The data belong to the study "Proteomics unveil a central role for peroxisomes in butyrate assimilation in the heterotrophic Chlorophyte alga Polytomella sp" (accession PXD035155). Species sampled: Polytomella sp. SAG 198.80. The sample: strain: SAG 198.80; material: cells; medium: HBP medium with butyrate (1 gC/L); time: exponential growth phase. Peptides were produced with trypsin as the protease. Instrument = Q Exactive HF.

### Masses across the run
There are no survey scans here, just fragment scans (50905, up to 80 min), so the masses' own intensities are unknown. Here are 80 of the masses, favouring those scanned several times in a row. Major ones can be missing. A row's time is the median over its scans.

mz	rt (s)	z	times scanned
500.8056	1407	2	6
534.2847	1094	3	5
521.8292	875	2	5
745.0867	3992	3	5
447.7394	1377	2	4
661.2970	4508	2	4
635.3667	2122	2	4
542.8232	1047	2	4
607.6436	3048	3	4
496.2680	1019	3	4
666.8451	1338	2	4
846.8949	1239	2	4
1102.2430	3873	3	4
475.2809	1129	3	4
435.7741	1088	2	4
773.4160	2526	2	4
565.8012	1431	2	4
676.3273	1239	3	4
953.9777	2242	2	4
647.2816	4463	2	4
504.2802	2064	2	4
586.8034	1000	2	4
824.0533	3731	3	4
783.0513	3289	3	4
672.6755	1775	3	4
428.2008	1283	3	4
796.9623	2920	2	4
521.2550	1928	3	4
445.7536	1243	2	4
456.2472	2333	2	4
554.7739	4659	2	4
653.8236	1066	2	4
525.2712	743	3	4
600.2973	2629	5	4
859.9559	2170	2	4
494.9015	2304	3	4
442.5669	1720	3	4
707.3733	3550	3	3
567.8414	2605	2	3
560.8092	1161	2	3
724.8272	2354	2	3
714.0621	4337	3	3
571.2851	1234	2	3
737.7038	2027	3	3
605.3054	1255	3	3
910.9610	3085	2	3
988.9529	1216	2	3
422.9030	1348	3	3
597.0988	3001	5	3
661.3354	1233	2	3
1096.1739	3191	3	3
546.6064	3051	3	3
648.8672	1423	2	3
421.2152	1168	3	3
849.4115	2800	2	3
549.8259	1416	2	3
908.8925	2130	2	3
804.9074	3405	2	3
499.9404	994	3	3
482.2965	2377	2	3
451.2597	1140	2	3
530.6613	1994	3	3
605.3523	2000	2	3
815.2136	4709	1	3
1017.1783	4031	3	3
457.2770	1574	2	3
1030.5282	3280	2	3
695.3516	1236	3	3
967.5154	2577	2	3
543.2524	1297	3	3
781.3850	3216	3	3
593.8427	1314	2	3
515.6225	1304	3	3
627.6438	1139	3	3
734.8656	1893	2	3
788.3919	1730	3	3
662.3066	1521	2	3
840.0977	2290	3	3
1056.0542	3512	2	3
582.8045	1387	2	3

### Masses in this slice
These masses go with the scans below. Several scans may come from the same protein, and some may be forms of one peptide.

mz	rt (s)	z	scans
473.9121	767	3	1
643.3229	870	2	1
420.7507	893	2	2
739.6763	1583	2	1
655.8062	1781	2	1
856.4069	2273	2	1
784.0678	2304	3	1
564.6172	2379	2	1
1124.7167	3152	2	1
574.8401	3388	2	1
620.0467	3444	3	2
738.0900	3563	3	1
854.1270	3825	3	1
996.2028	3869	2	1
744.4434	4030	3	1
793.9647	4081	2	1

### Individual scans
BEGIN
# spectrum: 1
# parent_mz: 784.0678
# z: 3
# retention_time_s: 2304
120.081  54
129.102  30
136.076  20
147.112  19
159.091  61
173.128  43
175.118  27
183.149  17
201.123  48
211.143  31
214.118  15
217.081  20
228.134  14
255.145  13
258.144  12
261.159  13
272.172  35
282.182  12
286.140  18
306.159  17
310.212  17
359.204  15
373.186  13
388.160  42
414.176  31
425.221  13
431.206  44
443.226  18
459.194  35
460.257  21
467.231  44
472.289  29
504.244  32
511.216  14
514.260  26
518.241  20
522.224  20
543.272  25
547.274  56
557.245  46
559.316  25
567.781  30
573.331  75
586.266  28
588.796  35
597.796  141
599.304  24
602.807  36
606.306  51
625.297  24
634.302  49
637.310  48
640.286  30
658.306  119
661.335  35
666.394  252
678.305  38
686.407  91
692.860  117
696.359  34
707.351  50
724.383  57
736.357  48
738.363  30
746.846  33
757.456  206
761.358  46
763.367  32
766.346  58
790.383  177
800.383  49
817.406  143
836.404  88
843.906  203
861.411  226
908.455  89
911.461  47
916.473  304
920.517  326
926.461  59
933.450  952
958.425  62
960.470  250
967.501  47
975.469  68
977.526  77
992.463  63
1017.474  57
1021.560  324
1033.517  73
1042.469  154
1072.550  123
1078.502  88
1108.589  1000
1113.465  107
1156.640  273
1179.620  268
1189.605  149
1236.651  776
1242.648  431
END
Ion assignments: immonium F at 120.081; y1-H2O at 129.102; y1 at 147.112; y2-H2O at 258.144; int. PLV at 310.212; b4-H2O at 425.221; b8²⁺ at 431.206; b4 at 443.226; y8²⁺ at 467.231; b5 at 514.260; int. PETSK at 543.272; b11²⁺ at 602.807; y5 at 606.306; int. PETSKD at 658.306; b6 at 661.335; y6 at 707.351; b7 at 790.383; y7 at 836.404; b8 at 861.411; y8 at 933.450; b9 at 960.470; y20-H2O²⁺ at 1108.589; y11 at 1242.648
Matches:
* DKQAAFEAVFPLVPETSKDEK at M+1 [0.99]
From: Uncharacterized protein (PPAR00522_LOCUS1249, A0A7S0UK00, Polytomella parva)

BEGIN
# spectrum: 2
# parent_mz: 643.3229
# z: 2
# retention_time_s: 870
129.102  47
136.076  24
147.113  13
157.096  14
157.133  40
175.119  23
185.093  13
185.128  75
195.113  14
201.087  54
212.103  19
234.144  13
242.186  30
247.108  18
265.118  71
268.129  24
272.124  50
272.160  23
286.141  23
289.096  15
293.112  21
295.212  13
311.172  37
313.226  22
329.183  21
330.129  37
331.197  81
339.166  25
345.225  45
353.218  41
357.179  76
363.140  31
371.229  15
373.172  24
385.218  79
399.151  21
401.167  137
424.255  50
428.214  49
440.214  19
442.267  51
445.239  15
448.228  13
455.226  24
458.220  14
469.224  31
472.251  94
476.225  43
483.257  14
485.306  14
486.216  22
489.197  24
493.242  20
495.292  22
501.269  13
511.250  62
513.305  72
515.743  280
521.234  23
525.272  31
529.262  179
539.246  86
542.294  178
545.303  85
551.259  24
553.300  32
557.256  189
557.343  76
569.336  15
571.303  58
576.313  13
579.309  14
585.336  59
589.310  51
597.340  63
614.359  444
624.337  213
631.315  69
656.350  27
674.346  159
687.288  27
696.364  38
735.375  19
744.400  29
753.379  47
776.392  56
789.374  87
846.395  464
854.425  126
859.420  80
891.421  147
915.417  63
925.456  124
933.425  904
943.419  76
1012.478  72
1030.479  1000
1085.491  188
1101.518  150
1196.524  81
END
Ion assignments: int. PS-CO at 157.096; a2 at 157.133; y1 at 175.119; int. PS at 185.093; b2 at 185.128; int. EA at 201.087; int. EAE at 330.129; y3 at 345.225; b4 at 353.218; y10²⁺ at 515.743; y5 at 545.303; y11²⁺ at 551.259; y6 at 674.346; y7 at 789.374; y8 at 846.395; y9-H2O at 915.417; y9 at 933.425; y10-H2O at 1012.478; y10 at 1030.479; y11 at 1101.518
Matches:
* ALAPSGDEAEGLR [0.99]
From: RCK N-terminal domain-containing protein (PPAR00522_LOCUS7322, A0A7S0UW91, Polytomella parva)

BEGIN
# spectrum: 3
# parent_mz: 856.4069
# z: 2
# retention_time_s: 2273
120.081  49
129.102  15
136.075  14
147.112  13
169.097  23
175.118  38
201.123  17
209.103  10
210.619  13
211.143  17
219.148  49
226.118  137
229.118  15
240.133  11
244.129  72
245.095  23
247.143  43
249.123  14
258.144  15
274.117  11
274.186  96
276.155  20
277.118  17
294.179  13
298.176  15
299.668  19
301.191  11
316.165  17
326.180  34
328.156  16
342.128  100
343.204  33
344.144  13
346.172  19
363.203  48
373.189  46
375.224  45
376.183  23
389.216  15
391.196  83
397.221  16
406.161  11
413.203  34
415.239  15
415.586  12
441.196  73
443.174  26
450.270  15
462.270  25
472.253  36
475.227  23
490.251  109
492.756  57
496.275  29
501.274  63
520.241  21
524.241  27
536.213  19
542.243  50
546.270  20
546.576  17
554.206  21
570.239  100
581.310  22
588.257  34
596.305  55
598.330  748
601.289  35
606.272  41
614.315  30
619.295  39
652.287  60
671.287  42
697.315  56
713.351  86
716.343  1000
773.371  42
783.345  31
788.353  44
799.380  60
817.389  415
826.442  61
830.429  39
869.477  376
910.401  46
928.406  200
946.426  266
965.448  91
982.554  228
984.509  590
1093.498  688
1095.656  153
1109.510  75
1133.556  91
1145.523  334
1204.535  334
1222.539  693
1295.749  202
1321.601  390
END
Ion assignments: immonium F at 120.081; y1-H2O at 129.102; y1 at 147.112; int. VE-CO at 201.123; int. VF-CO at 219.148; b3-H2O at 226.118; int. VE at 229.118; b3 at 244.129; int. VF at 247.143; int. EF-CO at 249.123; y2-H2O at 258.144; y2 at 276.155; int. EF at 277.118; int. PED at 342.128; int. EDV at 344.144; a4 at 363.203; b4-H2O at 373.189; y3 at 375.224; int. FVE at 376.183; b4 at 391.196; int. EFE at 406.161; int. PEDV at 441.196; int. TPED at 443.174; b5-H2O at 472.253; y4 at 490.251; int. PEDVE at 570.239; b6-H2O at 601.289; y5 at 619.295; y6 at 716.343; y7-H2O at 799.380; y7 at 817.389; y8 at 946.426; b10 at 1093.498; b11-H2O at 1204.535; b11 at 1222.539; y11 at 1321.601
Matches:
* GSVFVEFETPEDVEK [0.99]
From: HTH La-type RNA-binding domain-containing protein (PPAR00522_LOCUS3553, A0A7S0YBD1, Polytomella parva)

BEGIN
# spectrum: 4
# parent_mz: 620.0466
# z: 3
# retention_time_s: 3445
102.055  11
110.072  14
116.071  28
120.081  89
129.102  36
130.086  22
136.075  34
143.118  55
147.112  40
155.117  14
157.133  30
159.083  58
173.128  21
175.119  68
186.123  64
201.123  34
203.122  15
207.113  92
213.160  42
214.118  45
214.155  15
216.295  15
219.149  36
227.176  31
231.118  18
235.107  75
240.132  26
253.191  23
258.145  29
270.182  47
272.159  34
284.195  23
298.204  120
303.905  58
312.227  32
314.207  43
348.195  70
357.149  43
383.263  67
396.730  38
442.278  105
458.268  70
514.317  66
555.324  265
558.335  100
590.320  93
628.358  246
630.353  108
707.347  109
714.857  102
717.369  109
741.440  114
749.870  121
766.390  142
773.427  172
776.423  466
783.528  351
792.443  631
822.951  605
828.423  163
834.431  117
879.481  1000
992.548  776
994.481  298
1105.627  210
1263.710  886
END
Ion assignments: immonium H at 110.072; int. LS-CO at 173.128; y1 at 175.119; int. LS at 201.123; int. VL at 213.160; int. LL at 227.176; int. VSA-H2O at 240.132; int. VSA at 258.145; int. SAL at 272.159; int. VLA at 284.195; b3 at 312.227; int. LLS at 314.207; y6²⁺ at 348.195; b4 at 383.263; y7²⁺ at 396.730; y5 at 558.335; b15-H2O²⁺ at 741.440; y7 at 792.443; y8 at 879.481; y9 at 992.548; y10 at 1105.627; y12 at 1263.710
Matches:
* VVLALVSALLSPHQAALR [0.99]
From: Stalled ribosome sensor GCN1-like N-terminal domain-containing protein (PPAR00522_LOCUS9794, A0A7S0YD09, Polytomella parva)

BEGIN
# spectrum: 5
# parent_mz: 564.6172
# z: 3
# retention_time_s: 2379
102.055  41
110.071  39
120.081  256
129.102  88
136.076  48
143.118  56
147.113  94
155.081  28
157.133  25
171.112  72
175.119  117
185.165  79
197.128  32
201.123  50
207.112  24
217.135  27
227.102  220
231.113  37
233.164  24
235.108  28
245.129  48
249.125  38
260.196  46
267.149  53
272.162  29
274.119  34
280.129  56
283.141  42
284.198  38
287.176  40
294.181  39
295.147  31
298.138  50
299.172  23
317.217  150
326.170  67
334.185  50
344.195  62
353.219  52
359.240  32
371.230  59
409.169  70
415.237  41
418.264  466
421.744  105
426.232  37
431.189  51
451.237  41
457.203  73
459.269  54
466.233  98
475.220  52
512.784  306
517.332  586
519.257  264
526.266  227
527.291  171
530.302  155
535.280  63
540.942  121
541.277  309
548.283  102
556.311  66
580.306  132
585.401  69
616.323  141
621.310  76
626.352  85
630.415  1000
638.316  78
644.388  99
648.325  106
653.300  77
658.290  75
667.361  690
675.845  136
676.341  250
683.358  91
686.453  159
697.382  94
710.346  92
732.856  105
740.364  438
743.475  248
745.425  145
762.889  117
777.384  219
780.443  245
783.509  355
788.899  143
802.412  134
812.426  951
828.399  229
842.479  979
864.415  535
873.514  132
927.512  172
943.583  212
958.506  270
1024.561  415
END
Ion assignments: immonium H at 110.071; immonium F at 120.081; y1 at 175.119; y6²⁺ at 334.185; y4 at 459.269; y9²⁺ at 512.784; y5 at 530.302; y10²⁺ at 556.311; y6 at 667.361; y7 at 780.443; y8 at 927.512; y9 at 1024.561
Matches:
* GDFFNSPFIHAVNAR [0.99]
From: Protein kinase domain-containing protein (PPAR00522_LOCUS14620, A0A7S0YJY2, Polytomella parva)

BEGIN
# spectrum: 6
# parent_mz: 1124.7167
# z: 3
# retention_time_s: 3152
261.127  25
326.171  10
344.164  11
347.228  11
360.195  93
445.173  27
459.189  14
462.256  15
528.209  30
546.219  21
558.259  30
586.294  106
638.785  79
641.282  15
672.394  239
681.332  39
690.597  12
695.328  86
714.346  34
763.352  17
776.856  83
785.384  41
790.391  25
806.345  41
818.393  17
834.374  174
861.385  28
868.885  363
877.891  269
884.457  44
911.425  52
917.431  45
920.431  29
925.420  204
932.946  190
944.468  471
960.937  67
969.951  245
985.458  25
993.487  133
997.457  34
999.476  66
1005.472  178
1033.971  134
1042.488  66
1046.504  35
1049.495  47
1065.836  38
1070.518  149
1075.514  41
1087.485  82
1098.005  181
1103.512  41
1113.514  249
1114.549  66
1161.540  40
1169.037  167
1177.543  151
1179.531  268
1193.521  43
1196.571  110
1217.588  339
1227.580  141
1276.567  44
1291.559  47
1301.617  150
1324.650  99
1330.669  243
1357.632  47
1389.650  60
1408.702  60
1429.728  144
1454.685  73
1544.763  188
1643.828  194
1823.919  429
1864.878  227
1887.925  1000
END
Ion assignments: no assignments
Matches: unknown

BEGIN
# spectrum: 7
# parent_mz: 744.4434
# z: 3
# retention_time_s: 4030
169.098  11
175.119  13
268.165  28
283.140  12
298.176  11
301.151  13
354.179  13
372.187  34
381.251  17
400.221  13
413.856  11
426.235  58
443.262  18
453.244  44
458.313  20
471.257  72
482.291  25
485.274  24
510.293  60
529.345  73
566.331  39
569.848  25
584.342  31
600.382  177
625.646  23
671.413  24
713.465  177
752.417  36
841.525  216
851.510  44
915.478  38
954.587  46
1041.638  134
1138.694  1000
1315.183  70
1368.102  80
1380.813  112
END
Ion assignments: int. PA at 169.098; y1 at 175.119; int. PAV at 268.165; b4-H2O at 283.140; int. PSL at 298.176; b4 at 301.151; b5-H2O at 354.179; b5 at 372.187; int. AVIP at 381.251; int. PSLQ at 426.235; a6 at 443.262; b6-H2O at 453.244; y4 at 458.313; b6 at 471.257; int. PAVLE at 510.293; y5 at 529.345; b7-H2O at 566.331; y11²⁺ at 569.848; b7 at 584.342; y6 at 600.382; y7 at 713.465; y8 at 841.525; y10 at 1041.638; y11 at 1138.694; y13 at 1380.813
Matches:
* AGATAVIPAVLEPSLQLAAAVLR [0.99]
From: RCK N-terminal domain-containing protein (PPAR00522_LOCUS7322, A0A7S0UW91, Polytomella parva)

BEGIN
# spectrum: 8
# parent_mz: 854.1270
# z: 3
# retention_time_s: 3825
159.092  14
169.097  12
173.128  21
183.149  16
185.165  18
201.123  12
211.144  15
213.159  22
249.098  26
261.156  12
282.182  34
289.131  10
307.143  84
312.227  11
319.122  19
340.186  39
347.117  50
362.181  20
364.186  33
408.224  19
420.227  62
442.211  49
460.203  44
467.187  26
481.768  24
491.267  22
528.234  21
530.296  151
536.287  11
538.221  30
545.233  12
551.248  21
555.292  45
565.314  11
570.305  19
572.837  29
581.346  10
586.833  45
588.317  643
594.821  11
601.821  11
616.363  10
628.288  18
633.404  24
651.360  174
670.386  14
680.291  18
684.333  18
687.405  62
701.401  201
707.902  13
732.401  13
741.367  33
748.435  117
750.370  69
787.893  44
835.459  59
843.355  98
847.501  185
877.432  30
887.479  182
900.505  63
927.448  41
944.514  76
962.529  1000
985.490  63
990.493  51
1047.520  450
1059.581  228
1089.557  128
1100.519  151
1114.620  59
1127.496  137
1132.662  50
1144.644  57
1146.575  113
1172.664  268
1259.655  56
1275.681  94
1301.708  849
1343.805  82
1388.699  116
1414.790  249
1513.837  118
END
Ion assignments: a2 at 173.128; b2 at 201.123; y2 at 261.156; b3 at 364.186; y3 at 408.224; y4 at 555.292; b11²⁺ at 616.363; b6-H2O at 670.386; y5 at 684.333; b7 at 835.459; b16²⁺ at 887.479; y8 at 985.490; y19-NH3²⁺ at 1089.557; y9 at 1100.519; b10-H2O at 1114.620
Matches:
* SLYVKPFPLSVNIDSLTEFFNK at M+2 [0.90]
From: HTH La-type RNA-binding domain-containing protein (PPAR00522_LOCUS3553, A0A7S0YBD1, Polytomella parva)

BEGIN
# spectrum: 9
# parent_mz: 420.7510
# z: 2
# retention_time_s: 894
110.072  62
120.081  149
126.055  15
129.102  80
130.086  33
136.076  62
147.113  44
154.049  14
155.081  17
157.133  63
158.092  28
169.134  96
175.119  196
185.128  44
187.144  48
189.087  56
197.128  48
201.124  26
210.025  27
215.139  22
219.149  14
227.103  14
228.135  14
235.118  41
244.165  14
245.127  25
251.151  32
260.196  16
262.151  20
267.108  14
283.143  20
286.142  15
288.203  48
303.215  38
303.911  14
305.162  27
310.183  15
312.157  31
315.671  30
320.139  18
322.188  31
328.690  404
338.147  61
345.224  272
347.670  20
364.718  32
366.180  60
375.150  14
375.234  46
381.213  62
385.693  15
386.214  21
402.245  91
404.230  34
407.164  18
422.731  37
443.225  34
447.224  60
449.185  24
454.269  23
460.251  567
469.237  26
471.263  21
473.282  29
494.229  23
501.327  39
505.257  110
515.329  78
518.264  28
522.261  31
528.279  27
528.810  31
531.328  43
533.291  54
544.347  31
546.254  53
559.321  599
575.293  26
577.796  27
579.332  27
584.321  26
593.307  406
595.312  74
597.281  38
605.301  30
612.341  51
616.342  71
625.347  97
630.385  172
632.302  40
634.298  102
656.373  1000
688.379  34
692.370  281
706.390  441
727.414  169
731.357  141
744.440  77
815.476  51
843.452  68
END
Ion assignments: a2 at 157.133; y1-NH3 at 158.092; int. PV-CO at 169.134; y1 at 175.119; b2 at 185.128; int. PV at 197.128; int. N[Deamidated]GI at 286.142; y2 at 288.203; int. PVN[Deamidated] at 312.157; y6²⁺ at 328.690; y3 at 345.224; y4-NH3 at 443.225; y4 at 460.251; y5 at 559.321; y6 at 656.373; y7 at 727.414
Matches:
* IAPVN[Deamidated]GIR [0.99]
From: HTH La-type RNA-binding domain-containing protein (PPAR00522_LOCUS3553, A0A7S0YBD1, Polytomella parva)

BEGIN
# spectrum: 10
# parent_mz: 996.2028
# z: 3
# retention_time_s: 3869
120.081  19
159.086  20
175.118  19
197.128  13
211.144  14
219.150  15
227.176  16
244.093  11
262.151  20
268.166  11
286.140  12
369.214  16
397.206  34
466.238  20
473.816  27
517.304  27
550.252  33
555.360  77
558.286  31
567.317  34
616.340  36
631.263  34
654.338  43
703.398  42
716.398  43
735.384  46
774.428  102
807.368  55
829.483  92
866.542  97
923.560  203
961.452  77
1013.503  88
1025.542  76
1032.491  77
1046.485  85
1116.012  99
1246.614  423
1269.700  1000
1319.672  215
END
Ion assignments: immonium F at 120.081; int. PV at 197.128; int. VPAE at 397.206; y5 at 517.304; y7 at 703.398; b6 at 716.398; y8 at 774.428; b7 at 829.483; b10 at 1246.614; y13 at 1269.700
Matches:
* FRELIGLEQC[Carbamidomethyl]PVSSVPAEVVASVADALK at M+2 [0.90]
From: HTH La-type RNA-binding domain-containing protein (PPAR00522_LOCUS3553, A0A7S0YBD1, Polytomella parva)

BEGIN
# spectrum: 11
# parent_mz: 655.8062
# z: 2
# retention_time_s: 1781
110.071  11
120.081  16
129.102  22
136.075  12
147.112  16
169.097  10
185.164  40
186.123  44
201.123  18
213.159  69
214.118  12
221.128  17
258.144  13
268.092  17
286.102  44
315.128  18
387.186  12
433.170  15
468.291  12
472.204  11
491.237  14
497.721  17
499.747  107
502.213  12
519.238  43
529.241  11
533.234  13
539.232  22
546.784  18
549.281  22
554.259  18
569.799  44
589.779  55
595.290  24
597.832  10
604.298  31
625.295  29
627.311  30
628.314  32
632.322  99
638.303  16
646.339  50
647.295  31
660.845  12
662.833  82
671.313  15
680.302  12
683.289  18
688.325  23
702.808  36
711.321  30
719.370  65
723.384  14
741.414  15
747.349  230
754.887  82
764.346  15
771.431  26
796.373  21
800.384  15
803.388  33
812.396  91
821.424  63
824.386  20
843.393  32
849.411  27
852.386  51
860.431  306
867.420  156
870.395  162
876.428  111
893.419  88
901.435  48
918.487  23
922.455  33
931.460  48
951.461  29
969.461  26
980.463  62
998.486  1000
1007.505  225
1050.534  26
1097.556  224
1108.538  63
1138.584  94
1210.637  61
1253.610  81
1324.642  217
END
Ion assignments: immonium F at 120.081; y1-H2O at 129.102; y1 at 147.112; y2-H2O at 258.144; b3-H2O at 286.102; y3-H2O at 387.186; b4-H2O at 433.170; int. DLNE at 472.204; y4-NH3 at 502.213; y4 at 519.238; y10-NH3²⁺ at 589.779; y5 at 632.322; p-NH3²⁺ at 647.295; y6 at 747.349; y7 at 860.431; y8 at 1007.505; y9 at 1108.538
Matches:
* DSTFLDLNEEK [0.99]
From: HTH La-type RNA-binding domain-containing protein (PPAR00522_LOCUS3553, A0A7S0YBD1, Polytomella parva)

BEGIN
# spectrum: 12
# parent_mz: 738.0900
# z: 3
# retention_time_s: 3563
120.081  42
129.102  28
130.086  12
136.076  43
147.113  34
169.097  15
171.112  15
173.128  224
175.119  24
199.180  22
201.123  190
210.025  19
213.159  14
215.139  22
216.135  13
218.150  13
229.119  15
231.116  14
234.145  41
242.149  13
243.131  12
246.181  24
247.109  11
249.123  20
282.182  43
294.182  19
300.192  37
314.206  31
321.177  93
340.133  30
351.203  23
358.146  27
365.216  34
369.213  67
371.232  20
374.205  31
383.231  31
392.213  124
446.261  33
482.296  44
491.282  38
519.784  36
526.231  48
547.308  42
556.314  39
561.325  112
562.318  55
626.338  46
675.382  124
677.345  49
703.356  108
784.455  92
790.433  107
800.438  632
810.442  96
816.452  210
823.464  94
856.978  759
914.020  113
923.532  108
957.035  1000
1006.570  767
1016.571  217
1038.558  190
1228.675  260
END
Ion assignments: y1-H2O at 129.102; y1-NH3 at 130.086; y1 at 147.113; int. AV at 171.112; a2 at 173.128; b2 at 201.123; int. IV at 213.159; y2-H2O at 216.135; int. DL at 229.119; y2 at 234.145; int. AVA at 242.149; b3-H2O at 282.182; b3 at 300.192; int. SLL at 314.206; y3 at 321.177; b4-H2O at 369.213; y4-H2O at 374.205; y4 at 392.213; b5-H2O at 482.296; y5 at 491.282; y6 at 562.318; y7 at 677.345; y8 at 790.433; y15²⁺ at 800.438; y16²⁺ at 856.978; y18²⁺ at 957.035; y19²⁺ at 1006.570; y12 at 1228.675
Matches:
* SIVSLLSQRPDLLLDAVASSK [0.99]
From: Stalled ribosome sensor GCN1-like N-terminal domain-containing protein (PPAR00522_LOCUS9794, A0A7S0YD09, Polytomella parva)

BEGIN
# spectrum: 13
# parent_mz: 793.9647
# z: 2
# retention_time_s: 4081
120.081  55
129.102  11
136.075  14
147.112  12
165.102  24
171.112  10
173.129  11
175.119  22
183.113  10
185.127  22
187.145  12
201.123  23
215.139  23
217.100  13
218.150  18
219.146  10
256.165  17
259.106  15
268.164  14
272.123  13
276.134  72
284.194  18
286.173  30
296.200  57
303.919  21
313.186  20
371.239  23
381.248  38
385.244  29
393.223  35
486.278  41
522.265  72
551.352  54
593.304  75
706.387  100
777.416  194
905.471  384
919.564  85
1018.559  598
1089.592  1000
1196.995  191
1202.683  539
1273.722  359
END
Ion assignments: immonium F at 120.081; a2 at 173.129; y1 at 175.119; b2-H2O at 183.113; int. LA at 185.127; int. TL-CO at 187.145; b2 at 201.123; int. TL at 215.139; int. ALA at 256.165; int. TLA-H2O at 268.164; int. AEA at 272.123; int. TLA at 286.173; b3-H2O at 296.200; int. ALQ at 313.186; b4 at 385.244; y3 at 393.223; y4 at 522.265; b6-H2O at 551.352; y5 at 593.304; y6 at 706.387; y7 at 777.416; y8 at 905.471; y9 at 1018.559; y10 at 1089.592; y11 at 1202.683; y12 at 1273.722
Matches:
* VTLALALQALAEAFR [0.99]
From: Stalled ribosome sensor GCN1-like N-terminal domain-containing protein (PPAR00522_LOCUS9794, A0A7S0YD09, Polytomella parva)

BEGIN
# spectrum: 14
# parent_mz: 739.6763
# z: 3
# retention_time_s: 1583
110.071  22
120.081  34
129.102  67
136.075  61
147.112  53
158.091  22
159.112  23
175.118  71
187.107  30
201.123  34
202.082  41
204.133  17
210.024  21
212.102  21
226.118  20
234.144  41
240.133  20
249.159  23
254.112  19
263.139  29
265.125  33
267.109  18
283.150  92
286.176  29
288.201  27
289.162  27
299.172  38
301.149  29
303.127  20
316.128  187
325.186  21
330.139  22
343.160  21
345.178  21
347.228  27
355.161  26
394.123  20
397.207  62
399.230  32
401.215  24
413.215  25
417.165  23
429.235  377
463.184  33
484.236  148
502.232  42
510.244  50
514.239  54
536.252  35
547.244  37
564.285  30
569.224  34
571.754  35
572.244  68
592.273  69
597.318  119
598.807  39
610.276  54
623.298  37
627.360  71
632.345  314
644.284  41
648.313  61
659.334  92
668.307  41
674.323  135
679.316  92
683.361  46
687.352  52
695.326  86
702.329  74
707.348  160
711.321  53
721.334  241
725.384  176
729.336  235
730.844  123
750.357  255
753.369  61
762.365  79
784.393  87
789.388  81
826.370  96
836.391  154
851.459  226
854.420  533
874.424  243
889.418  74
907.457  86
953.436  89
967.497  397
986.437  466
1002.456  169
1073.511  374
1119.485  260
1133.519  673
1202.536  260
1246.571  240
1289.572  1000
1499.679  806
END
Ion assignments: immonium H at 110.071; y1-NH3 at 158.091; y1 at 175.118; b2 at 202.082; y2 at 288.201; b3 at 301.149; int. SSGA at 303.127; int. NPL at 325.186; int. SGAN at 330.139; y5 at 627.360; y13²⁺ at 750.357; y8 at 1002.456; y10 at 1202.536; y11 at 1289.572
Matches:
* NSVSSGANPLSEAEMDTHTIR at M+1 [0.55]
* NSVSSGAN[Deamidated]PLSEAEMDTHTIR [0.45]
The 1 Da shift has two readings: isotope or deamidation.
From: CBS domain-containing protein (PPAR00522_LOCUS7552, A0A7S0YE05, Polytomella parva)

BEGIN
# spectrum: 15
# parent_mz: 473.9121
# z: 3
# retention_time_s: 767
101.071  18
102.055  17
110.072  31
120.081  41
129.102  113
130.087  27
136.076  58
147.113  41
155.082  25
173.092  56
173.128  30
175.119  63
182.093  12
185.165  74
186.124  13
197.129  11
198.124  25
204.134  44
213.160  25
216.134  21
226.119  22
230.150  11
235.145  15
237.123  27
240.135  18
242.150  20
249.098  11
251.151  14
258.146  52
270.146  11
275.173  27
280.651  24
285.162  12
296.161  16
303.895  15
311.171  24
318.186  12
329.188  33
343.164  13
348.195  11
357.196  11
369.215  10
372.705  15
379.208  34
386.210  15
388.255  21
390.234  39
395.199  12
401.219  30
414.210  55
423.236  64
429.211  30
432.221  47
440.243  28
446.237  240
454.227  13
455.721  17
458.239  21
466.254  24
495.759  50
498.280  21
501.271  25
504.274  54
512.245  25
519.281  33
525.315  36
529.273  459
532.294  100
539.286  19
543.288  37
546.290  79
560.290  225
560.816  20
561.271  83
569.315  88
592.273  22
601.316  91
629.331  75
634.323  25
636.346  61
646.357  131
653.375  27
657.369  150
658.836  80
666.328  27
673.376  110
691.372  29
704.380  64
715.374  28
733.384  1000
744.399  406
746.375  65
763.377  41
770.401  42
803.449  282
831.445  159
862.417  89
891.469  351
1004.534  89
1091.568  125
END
Ion assignments: immonium Q at 101.071; immonium E at 102.055; immonium F at 120.081; a2 at 173.092; y1 at 175.119; y5²⁺ at 329.188; int. SLF at 348.195; y6²⁺ at 372.705; y3-H2O at 414.210; y3 at 432.221; b8²⁺ at 446.237; y4-NH3 at 512.245; y4 at 529.273; y9²⁺ at 546.290; y10-H2O²⁺ at 601.316; y5 at 657.369; y11-NH3²⁺ at 666.328; y6 at 744.399; b7 at 763.377; b8 at 891.469; y9 at 1091.568
Matches:
* AEQSLFSKPQER [0.99]
From: Stalled ribosome sensor GCN1-like N-terminal domain-containing protein (PPAR00522_LOCUS9794, A0A7S0YD09, Polytomella parva)

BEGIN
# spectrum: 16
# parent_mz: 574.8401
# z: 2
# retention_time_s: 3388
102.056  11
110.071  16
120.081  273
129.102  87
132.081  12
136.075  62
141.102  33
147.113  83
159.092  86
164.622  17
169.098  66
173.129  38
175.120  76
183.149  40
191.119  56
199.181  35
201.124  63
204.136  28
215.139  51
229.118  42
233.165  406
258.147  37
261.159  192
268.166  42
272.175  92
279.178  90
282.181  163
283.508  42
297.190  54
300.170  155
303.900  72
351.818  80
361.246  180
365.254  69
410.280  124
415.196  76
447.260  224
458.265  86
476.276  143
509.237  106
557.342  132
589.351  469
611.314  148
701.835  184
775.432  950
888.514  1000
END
Ion assignments: immonium F at 120.081; y1-H2O at 129.102; y1 at 147.113; immonium W at 159.092; int. LD-CO at 201.124; int. TL at 215.139; int. LD at 229.118; a2 at 233.165; b2 at 261.159; int. LW-CO at 272.175; int. LW at 300.170; y3 at 361.246; int. WLD at 415.196; y4-H2O at 458.265; y4 at 476.276; y5 at 589.351; y6 at 775.432; y7 at 888.514
Matches:
* IFLWLDTLK [0.99]
From: Stalled ribosome sensor GCN1-like N-terminal domain-containing protein (PPAR00522_LOCUS9794, A0A7S0YD09, Polytomella parva)

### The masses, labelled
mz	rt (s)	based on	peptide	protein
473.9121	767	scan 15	AEQSLFSKPQER	Stalled ribosome sensor GCN1-like N-terminal domain-containing protein (A0A7S0YD09)
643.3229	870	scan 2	ALAPSGDEAEGLR	RCK N-terminal domain-containing protein (A0A7S0UW91)
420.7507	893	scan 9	IAPVN[Deamidated]GIR	HTH La-type RNA-binding domain-containing protein (A0A7S0YBD1)
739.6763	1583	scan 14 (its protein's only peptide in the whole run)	NSVSSGANPLSEAEMDTHTIR at M+1 (uncertain)	CBS domain-containing protein (A0A7S0YE05) (rests on one peptide)
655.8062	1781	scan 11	DSTFLDLNEEK	HTH La-type RNA-binding domain-containing protein (A0A7S0YBD1)
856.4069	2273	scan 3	GSVFVEFETPEDVEK	HTH La-type RNA-binding domain-containing protein (A0A7S0YBD1)
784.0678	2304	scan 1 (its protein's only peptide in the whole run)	DKQAAFEAVFPLVPETSKDEK at M+1	Uncharacterized protein (A0A7S0UK00) (rests on one peptide)
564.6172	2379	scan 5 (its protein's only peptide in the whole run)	GDFFNSPFIHAVNAR	Protein kinase domain-containing protein (A0A7S0YJY2) (rests on one peptide)
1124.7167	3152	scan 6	unknown	-
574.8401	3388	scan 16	IFLWLDTLK	Stalled ribosome sensor GCN1-like N-terminal domain-containing protein (A0A7S0YD09)
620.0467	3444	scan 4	VVLALVSALLSPHQAALR	Stalled ribosome sensor GCN1-like N-terminal domain-containing protein (A0A7S0YD09)
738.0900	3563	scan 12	SIVSLLSQRPDLLLDAVASSK	Stalled ribosome sensor GCN1-like N-terminal domain-containing protein (A0A7S0YD09)
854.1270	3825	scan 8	SLYVKPFPLSVNIDSLTEFFNK at M+2	HTH La-type RNA-binding domain-containing protein (A0A7S0YBD1)
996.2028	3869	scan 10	FRELIGLEQC[Carbamidomethyl]PVSSVPAEVVASVADALK at M+2	HTH La-type RNA-binding domain-containing protein (A0A7S0YBD1)
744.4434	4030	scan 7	AGATAVIPAVLEPSLQLAAAVLR	RCK N-terminal domain-containing protein (A0A7S0UW91)
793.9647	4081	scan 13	VTLALALQALAEAFR	Stalled ribosome sensor GCN1-like N-terminal domain-containing protein (A0A7S0YD09)

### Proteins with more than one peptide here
- Scans 2 and 7: 2 peptides of RCK N-terminal domain-containing protein (PPAR00522_LOCUS7322, A0A7S0UW91, Polytomella parva). These scans cover residues 543-555 and 665-687 of its 760 residues.
- Scans 3, 8, 9, 10 and 11: 5 peptides of HTH La-type RNA-binding domain-containing protein (PPAR00522_LOCUS3553, A0A7S0YBD1, Polytomella parva). These scans cover residues 54-92, 115-144 and 156-170 of its 274 residues.
- Scans 4, 12, 13, 15 and 16: 5 peptides of Stalled ribosome sensor GCN1-like N-terminal domain-containing protein (PPAR00522_LOCUS9794, A0A7S0YD09, Polytomella parva). These scans cover residues 8-28, 149-169, 384-398 and 568-585 of its 693 residues.